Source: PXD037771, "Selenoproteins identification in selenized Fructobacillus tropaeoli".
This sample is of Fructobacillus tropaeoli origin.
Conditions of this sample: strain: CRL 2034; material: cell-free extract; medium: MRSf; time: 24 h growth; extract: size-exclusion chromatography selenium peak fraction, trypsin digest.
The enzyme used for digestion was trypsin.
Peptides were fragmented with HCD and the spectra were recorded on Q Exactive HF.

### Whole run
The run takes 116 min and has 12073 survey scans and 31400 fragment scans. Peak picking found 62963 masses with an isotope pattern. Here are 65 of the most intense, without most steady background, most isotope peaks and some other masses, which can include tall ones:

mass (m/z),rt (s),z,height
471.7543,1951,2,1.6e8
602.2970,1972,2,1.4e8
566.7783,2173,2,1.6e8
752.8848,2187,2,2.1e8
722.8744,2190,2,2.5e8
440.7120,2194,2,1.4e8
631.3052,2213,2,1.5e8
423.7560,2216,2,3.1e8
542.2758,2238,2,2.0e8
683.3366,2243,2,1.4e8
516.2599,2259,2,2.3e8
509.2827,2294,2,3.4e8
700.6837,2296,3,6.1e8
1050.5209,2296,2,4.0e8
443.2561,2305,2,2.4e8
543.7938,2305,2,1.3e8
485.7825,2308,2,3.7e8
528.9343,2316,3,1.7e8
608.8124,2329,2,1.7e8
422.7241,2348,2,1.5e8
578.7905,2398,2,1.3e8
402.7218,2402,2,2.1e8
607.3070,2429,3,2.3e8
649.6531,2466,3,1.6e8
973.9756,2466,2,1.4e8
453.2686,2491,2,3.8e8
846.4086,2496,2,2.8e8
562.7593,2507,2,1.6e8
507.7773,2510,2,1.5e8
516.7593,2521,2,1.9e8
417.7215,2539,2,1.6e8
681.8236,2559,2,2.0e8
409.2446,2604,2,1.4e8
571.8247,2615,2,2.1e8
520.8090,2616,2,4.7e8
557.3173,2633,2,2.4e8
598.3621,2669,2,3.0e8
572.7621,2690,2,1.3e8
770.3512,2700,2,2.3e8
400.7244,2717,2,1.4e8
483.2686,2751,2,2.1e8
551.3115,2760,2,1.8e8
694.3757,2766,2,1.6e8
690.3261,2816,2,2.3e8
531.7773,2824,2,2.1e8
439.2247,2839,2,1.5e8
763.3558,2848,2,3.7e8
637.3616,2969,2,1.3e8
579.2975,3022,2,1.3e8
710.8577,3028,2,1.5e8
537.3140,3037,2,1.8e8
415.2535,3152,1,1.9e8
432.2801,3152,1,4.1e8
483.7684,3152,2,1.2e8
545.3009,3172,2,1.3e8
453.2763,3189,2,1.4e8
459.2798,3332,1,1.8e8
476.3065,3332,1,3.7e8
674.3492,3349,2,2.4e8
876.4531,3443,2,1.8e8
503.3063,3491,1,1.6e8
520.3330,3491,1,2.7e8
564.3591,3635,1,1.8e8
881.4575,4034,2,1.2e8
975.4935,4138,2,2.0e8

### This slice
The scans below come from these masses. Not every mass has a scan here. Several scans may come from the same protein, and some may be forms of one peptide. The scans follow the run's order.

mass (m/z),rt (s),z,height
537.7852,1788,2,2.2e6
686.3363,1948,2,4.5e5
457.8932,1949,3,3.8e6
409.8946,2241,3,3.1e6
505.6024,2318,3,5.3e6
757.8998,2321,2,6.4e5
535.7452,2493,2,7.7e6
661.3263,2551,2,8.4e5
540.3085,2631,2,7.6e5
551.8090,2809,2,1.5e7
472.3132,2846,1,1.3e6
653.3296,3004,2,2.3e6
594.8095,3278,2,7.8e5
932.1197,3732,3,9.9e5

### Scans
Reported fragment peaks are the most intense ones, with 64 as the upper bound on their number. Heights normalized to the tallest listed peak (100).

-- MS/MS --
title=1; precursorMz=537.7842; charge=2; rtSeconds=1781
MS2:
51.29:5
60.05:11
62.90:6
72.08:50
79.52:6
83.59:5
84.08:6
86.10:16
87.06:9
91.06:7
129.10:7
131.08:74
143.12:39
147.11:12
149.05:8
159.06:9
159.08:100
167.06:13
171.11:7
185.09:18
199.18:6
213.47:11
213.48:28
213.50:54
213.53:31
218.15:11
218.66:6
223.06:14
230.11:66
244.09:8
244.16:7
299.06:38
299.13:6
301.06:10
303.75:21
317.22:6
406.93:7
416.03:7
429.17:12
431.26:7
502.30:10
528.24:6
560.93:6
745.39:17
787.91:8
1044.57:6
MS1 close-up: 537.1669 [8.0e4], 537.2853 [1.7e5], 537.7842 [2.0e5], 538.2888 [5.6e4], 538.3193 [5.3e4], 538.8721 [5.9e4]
ID: SAAVNEANVAK at M+1, 0.99
Assignments: 60.05 a1 | 72.08 imm. V | 84.08 imm. K-NH3 | 87.06 imm. N | 129.10 y1-H2O | 131.08 a2 | 143.12 AV-CO internal | 147.11 y1 | 159.08 b2 | 171.11 AV internal | 218.15 y2 | 230.11 b3 | 244.09 NE internal | 317.22 y3 | 429.17 NEAN internal | 431.26 y4 | 502.30 y5 | 745.39 y7

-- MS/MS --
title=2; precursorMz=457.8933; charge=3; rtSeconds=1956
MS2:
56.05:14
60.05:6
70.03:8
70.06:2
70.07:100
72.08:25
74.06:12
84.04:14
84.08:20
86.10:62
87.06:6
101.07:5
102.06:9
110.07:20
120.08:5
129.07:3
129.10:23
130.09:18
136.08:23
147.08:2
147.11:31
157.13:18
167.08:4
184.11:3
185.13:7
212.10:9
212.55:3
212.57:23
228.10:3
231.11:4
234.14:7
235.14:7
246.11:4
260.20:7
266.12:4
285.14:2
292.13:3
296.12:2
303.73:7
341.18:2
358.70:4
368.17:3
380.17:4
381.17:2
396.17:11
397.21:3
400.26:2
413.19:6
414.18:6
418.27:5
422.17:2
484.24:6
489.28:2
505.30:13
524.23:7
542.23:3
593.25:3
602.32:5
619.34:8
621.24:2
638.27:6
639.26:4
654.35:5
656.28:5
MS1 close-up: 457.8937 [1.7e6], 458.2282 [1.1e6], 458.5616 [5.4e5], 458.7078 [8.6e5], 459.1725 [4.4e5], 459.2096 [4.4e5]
ID: EFHQNPNSGTLK, 0.99
Assignments: 60.05 imm. S | 70.07 imm. P | 74.06 y1(2+) | 84.04 imm. E-H2O | 84.08 imm. K-NH3 | 86.10 imm. L/I | 87.06 imm. N | 101.07 imm. Q | 102.06 a1 | 110.07 imm. H | 120.08 imm. F | 129.10 y1-H2O | 130.09 y1-NH3 | 147.11 y1 | 184.11 NP-CO internal | 212.10 NP internal | 228.10 SGT-H2O internal | 246.11 SGT internal | 260.20 y2 | 266.12 HQ internal | 285.14 FH internal | 358.70 y7(2+) | 380.17 HQN internal | 396.17 b3-H2O | 400.26 y4-H2O | 413.19 FHQ internal | 414.18 b3 | 418.27 y4 | 505.30 y5 | 524.23 b4-H2O | 542.23 b4 | 602.32 y6-NH3 | 619.34 y6 | 638.27 b5-H2O | 639.26 b5-NH3 | 656.28 b5

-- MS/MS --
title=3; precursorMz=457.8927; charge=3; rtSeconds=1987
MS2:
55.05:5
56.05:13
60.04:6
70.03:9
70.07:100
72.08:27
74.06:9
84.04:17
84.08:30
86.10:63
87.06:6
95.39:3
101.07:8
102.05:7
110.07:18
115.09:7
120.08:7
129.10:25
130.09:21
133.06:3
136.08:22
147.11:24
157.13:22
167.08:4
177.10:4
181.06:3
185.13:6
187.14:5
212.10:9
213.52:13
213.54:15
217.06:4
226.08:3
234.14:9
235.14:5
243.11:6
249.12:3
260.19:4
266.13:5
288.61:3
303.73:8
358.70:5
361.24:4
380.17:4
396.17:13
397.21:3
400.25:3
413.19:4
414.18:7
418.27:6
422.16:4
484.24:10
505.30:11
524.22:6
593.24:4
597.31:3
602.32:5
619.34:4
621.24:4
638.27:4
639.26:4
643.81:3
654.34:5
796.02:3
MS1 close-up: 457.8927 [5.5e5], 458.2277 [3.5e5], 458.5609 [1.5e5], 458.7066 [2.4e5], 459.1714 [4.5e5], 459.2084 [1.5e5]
Same precursor as scan 2. Recurring here: that scan's b3, y1, y1(2+), y2, y4, y5, y6 and y7(2+).
ID: EFHQNPNSGTLK, 0.99
Assignments: 60.04 imm. S | 70.07 imm. P | 74.06 y1(2+) | 84.04 imm. E-H2O | 84.08 imm. K-NH3 | 86.10 imm. L/I | 87.06 imm. N | 101.07 imm. Q | 102.05 a1 | 110.07 imm. H | 120.08 imm. F | 129.10 y1-H2O | 130.09 y1-NH3 | 147.11 y1 | 212.10 NP internal | 243.11 QN internal | 249.12 a2 | 260.19 y2 | 266.13 HQ internal | 358.70 y7(2+) | 361.24 y3 | 380.17 HQN internal | 396.17 b3-H2O | 400.25 y4-H2O | 413.19 FHQ internal | 414.18 b3 | 418.27 y4 | 505.30 y5 | 524.22 b4-H2O | 602.32 y6-NH3 | 619.34 y6 | 638.27 b5-H2O | 639.26 b5-NH3

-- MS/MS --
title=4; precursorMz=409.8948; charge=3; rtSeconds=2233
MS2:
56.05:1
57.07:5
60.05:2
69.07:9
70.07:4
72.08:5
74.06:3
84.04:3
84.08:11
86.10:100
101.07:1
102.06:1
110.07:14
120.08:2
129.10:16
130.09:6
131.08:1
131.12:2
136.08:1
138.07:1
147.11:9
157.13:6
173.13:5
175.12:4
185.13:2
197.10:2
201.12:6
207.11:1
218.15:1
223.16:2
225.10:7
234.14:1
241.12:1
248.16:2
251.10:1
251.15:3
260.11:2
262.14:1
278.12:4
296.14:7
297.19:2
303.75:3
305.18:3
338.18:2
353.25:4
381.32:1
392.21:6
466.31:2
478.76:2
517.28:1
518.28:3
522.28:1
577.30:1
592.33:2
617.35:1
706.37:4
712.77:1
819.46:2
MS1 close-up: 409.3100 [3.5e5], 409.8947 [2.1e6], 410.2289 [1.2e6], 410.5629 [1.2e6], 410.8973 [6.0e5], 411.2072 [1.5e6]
ID: IASHLNSLSGTK, 0.99
Assignments: 60.05 imm. S | 74.06 y1(2+) | 84.08 imm. K-NH3 | 86.10 imm. L/I | 110.07 imm. H | 129.10 y1-H2O | 130.09 y1-NH3 | 147.11 y1 | 157.13 a2 | 173.13 SL-CO internal | 185.13 b2 | 197.10 SH-CO internal | 201.12 SL internal | 223.16 HL-CO internal | 225.10 SH internal | 248.16 y2 | 251.15 HL internal | 278.12 ASH-H2O internal | 296.14 ASH internal | 305.18 y3 | 338.18 SHL internal | 392.21 y4 | 478.76 y9(2+) | 522.28 y10(2+) | 592.33 y6 | 706.37 y7 | 819.46 y8

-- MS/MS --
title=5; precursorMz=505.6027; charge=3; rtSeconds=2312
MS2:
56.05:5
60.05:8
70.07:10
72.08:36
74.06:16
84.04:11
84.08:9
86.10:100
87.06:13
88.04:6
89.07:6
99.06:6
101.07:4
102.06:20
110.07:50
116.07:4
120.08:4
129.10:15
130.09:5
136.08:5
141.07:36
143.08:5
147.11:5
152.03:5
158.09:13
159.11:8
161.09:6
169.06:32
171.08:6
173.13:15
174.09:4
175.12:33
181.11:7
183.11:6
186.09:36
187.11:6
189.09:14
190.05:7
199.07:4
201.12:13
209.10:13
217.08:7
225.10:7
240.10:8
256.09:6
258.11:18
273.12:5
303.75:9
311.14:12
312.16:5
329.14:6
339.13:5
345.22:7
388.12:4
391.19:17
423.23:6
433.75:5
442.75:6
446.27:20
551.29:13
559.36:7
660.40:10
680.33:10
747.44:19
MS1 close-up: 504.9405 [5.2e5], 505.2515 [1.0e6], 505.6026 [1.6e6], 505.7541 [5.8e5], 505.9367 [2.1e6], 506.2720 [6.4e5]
ID: ANSTSVAHSTITGIR, 0.99
Assignments: 60.05 imm. S | 72.08 imm. V | 74.06 imm. T | 86.10 imm. L/I | 87.06 imm. N | 110.07 imm. H | 158.09 a2 | 159.11 SV-CO internal | 161.09 ST-CO internal | 169.06 b2-NH3 | 171.08 ST-H2O internal | 175.12 y1 | 181.11 AH-CO internal | 186.09 b2 | 187.11 SV internal | 189.09 ST internal | 209.10 AH internal | 225.10 HS internal | 256.09 b3-NH3 | 273.12 b3 | 345.22 y3 | 433.75 y8-H2O(2+) | 442.75 y8(2+) | 446.27 y4 | 559.36 y5 | 660.40 y6 | 747.44 y7

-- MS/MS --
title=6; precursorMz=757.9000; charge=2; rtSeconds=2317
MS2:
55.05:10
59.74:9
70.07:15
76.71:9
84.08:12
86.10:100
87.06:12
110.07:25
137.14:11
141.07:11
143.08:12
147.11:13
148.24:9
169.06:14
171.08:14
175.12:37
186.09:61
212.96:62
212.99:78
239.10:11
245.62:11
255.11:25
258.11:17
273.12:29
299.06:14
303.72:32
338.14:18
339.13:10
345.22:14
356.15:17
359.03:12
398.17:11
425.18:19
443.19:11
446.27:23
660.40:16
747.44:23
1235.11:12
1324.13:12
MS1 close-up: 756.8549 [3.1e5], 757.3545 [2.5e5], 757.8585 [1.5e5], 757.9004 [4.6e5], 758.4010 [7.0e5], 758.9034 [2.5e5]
Same neutral mass as scan 5, in a different charge state and at about the same time. Shared peaks include scan 5's b2, b3, y1, y3, y4, y6 and y7.
ID: ANSTSVAHSTITGIR, 0.99
Assignments: 86.10 imm. L/I | 87.06 imm. N | 110.07 imm. H | 169.06 b2-NH3 | 175.12 y1 | 186.09 b2 | 255.11 b3-H2O | 273.12 b3 | 345.22 y3 | 356.15 b4-H2O | 443.19 b5-H2O | 446.27 y4 | 660.40 y6 | 747.44 y7

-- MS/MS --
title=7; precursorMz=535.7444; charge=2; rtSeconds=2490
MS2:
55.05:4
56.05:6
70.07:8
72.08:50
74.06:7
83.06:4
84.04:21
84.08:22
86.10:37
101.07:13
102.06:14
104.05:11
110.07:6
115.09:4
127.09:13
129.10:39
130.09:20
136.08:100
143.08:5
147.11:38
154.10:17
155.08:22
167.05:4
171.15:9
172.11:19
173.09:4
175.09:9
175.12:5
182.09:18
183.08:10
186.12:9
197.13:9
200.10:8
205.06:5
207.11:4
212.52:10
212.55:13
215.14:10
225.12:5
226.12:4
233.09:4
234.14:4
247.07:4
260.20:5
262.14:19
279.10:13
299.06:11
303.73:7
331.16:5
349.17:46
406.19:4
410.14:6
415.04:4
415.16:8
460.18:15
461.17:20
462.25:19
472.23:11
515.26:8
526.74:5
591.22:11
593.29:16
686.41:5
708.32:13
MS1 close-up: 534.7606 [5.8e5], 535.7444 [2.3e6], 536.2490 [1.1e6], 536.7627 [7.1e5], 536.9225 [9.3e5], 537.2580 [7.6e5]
ID: QAYDMISDK, 0.99
Assignments: 84.04 imm. Q-NH3 | 84.08 imm. K-NH3 | 86.10 imm. L/I | 101.07 a1 | 104.05 imm. M | 129.10 y1-H2O | 130.09 y1-NH3 | 136.08 imm. Y | 147.11 y1 | 172.11 a2 | 182.09 b2-H2O | 183.08 b2-NH3 | 200.10 b2 | 247.07 DM internal | 262.14 y2 | 279.10 YD internal | 331.16 y3-H2O | 349.17 y3 | 410.14 YDM internal | 460.18 b4-H2O | 461.17 b4-NH3 | 462.25 y4 | 526.74 precursor-H2O(2+) | 591.22 b5-H2O | 593.29 y5 | 708.32 y6

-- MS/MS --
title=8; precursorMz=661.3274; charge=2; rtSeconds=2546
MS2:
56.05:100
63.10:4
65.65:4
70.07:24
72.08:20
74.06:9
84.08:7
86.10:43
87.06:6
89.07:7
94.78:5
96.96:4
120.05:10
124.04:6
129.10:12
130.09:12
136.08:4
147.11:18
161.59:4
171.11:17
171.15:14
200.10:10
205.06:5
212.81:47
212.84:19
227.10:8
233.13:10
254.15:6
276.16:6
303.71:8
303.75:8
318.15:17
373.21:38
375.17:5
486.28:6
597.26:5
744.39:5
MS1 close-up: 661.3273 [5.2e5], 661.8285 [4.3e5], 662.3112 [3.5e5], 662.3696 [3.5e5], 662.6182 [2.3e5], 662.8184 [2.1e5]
ID: LGM(ox)PYNGSLPEK, 0.99
Assignments: 70.07 imm. P | 84.08 imm. K-NH3 | 86.10 imm. L/I | 87.06 imm. N | 129.10 y1-H2O | 130.09 y1-NH3 | 136.08 imm. Y | 147.11 y1 | 171.11 b2 | 254.15 b3-CH4SO | 276.16 y2 | 318.15 b3 | 373.21 y3 | 375.17 PYN internal | 744.39 y7

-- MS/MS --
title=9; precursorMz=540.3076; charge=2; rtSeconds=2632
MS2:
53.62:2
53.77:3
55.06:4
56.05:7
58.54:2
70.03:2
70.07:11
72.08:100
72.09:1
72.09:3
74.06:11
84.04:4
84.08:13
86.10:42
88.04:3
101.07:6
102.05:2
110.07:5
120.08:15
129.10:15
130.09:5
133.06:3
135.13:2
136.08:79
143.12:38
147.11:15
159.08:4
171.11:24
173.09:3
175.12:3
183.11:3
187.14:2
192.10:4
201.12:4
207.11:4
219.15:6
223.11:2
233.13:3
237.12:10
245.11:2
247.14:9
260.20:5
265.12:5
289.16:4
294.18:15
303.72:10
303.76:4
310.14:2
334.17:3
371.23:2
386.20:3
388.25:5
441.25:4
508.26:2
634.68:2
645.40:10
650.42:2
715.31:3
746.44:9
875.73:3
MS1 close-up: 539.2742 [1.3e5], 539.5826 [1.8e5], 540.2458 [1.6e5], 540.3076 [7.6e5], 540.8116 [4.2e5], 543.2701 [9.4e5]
ID: VAYTGTVQLK, 0.99
Assignments: 72.08 imm. V | 74.06 imm. T | 84.04 imm. Q-NH3 | 84.08 imm. K-NH3 | 86.10 imm. L/I | 101.07 imm. Q | 129.10 y1-H2O | 130.09 y1-NH3 | 136.08 imm. Y | 143.12 a2 | 147.11 y1 | 159.08 TG internal | 171.11 b2 | 183.11 TV-H2O internal | 201.12 TV internal | 237.12 YT-CO internal | 260.20 y2 | 265.12 YT internal | 334.17 b3 | 371.23 y3-NH3 | 386.20 GTVQ internal | 388.25 y3 | 645.40 y6 | 746.44 y7

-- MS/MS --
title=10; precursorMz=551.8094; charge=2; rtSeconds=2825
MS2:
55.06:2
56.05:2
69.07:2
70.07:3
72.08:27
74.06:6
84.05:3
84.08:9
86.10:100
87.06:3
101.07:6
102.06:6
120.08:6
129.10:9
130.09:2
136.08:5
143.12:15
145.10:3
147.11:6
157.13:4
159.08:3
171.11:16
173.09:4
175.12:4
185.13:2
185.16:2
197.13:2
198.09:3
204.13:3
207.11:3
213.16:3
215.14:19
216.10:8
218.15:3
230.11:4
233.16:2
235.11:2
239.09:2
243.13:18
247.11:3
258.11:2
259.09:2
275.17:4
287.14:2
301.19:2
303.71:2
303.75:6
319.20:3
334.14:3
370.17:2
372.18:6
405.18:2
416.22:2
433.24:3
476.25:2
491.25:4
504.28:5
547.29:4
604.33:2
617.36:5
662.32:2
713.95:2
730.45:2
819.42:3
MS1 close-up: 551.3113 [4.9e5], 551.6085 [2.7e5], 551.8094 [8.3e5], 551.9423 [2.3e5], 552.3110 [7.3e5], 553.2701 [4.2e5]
ID: VALGSALSEAGK, 0.90
Assignments: 72.08 imm. V | 84.05 imm. E-H2O | 84.08 imm. K-NH3 | 86.10 imm. L/I | 102.06 imm. E | 129.10 y1-H2O | 130.09 y1-NH3 | 143.12 a2 | 147.11 y1 | 157.13 AL-CO internal | 159.08 SA internal | 171.11 b2 | 185.13 AL internal | 198.09 GSA-H2O internal | 204.13 y2 | 216.10 GSA internal | 258.11 EAG internal | 275.17 y3 | 491.25 y5 | 604.33 y6 | 819.42 y9
Probably mixed in: IEELLANTAK [z=2] - 218.15 y2 | 243.13 b2 | 319.20 y3 | 372.18 b3 | 433.24 y4 | 504.28 y5 | 617.36 y6

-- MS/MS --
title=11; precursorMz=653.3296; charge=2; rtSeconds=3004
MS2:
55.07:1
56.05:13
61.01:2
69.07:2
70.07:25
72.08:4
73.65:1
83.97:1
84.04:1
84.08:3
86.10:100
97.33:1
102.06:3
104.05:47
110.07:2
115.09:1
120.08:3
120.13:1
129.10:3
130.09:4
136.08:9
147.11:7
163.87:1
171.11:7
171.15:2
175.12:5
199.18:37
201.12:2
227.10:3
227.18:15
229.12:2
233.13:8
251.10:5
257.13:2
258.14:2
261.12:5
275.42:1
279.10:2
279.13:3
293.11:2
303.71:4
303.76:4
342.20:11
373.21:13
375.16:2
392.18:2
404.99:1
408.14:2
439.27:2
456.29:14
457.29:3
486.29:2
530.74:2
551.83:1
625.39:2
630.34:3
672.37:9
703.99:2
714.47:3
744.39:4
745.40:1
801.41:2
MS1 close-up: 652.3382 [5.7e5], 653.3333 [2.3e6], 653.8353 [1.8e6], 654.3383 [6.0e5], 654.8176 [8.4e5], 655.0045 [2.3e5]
Relative to scan 8, the neutral mass is about 16.00 Da lighter. Shared peaks include scan 8's b2, y1, y3 and y7.
ID: LGMPYNGSLPEK, 0.99
Assignments: 70.07 imm. P | 84.04 imm. E-H2O | 84.08 imm. K-NH3 | 86.10 imm. L/I | 102.06 imm. E | 104.05 imm. M | 129.10 y1-H2O | 130.09 y1-NH3 | 136.08 imm. Y | 147.11 y1 | 171.11 b2 | 201.12 SL internal | 227.10 PE internal | 233.13 PY-CO internal | 258.14 y2-H2O | 261.12 PY internal | 373.21 y3 | 375.16 PYN internal | 486.29 y4 | 630.34 y6 | 744.39 y7

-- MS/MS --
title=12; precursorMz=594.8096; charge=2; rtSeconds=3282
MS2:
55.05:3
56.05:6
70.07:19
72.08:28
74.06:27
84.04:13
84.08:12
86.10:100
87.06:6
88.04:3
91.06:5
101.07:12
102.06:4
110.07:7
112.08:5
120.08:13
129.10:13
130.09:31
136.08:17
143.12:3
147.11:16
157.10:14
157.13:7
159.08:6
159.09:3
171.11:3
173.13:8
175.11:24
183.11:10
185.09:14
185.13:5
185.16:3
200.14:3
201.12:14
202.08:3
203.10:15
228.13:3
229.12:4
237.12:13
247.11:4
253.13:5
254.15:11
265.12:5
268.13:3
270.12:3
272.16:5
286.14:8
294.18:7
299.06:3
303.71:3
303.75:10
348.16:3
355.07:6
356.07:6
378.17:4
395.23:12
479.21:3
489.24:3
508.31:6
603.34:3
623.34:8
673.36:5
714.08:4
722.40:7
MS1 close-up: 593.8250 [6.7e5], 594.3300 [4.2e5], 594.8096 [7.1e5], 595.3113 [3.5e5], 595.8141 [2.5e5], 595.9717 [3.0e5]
ID: TTTYVDITFK, 0.99
Assignments: 72.08 imm. V | 74.06 a1 | 84.08 imm. K-NH3 | 86.10 imm. L/I | 88.04 imm. D | 120.08 imm. F | 129.10 y1-H2O | 130.09 y1-NH3 | 136.08 imm. Y | 147.11 y1 | 175.11 a2 | 185.09 b2-H2O | 201.12 DI-CO internal | 203.10 b2 | 229.12 DI internal | 237.12 TY-CO internal | 247.11 TY-H2O internal | 265.12 TY internal | 286.14 b3-H2O | 294.18 y2 | 395.23 y3 | 479.21 TYVD internal | 508.31 y4 | 623.34 y5 | 722.40 y6

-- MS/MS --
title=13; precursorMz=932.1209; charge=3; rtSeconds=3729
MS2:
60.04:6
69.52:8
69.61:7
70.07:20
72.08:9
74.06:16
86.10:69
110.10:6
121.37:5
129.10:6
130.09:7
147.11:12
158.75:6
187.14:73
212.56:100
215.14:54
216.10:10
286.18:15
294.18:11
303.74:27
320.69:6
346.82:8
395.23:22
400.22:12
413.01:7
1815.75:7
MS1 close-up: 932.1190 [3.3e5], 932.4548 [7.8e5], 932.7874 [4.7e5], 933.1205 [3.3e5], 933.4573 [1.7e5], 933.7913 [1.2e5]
Compared with scan 12, the neutral mass is about 1605.74 Da heavier. The peaks in common include that scan's y1, y2 and y3.
ID: TIANPYTNNTISSDNTTTYVDITFK, 0.90
Assignments: 60.04 imm. S | 70.07 imm. P | 72.08 imm. V | 74.06 y1(2+) | 86.10 imm. L/I | 129.10 y1-H2O | 130.09 y1-NH3 | 147.11 y1 | 187.14 a2 | 215.14 b2 | 216.10 TN internal | 286.18 b3 | 294.18 y2 | 395.23 y3 | 400.22 b4

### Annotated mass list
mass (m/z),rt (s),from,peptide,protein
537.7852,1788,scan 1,SAAVNEANVAK at M+1,MMPL/SSD domain (A0ABM9MXN6)
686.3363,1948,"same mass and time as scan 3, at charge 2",EFHQNPNSGTLK,MMPL/SSD domain (A0ABM9MXN6)
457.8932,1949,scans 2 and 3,EFHQNPNSGTLK,MMPL/SSD domain (A0ABM9MXN6)
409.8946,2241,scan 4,IASHLNSLSGTK,MMPL/SSD domain (A0ABM9MXN6)
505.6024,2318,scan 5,ANSTSVAHSTITGIR,MMPL/SSD domain (A0ABM9MXN6)
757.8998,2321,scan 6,ANSTSVAHSTITGIR,MMPL/SSD domain (A0ABM9MXN6)
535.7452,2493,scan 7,QAYDMISDK,MMPL/SSD domain (A0ABM9MXN6)
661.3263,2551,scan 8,LGM(ox)PYNGSLPEK,MMPL/SSD domain (A0ABM9MXN6)
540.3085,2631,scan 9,VAYTGTVQLK,MMPL/SSD domain (A0ABM9MXN6)
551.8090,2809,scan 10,VALGSALSEAGK,MMPL/SSD domain (A0ABM9MXN6)
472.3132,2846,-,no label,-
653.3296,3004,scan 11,LGMPYNGSLPEK,MMPL/SSD domain (A0ABM9MXN6)
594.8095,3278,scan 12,TTTYVDITFK,MMPL/SSD domain (A0ABM9MXN6)
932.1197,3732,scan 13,TIANPYTNNTISSDNTTTYVDITFK,MMPL/SSD domain (A0ABM9MXN6)

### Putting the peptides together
- Scans 1, 2, 3, 4, 5, 6, 7, 8, 9, 10, 11, 12 and 13: 10 peptides of MMPL/SSD domain (R53137_KAKDMLNK_01120, A0ABM9MXN6). These scans cover residues 59-70, 105-144, 158-167, 264-275, 380-391, 396-404 and 424-446 of its 755 residues.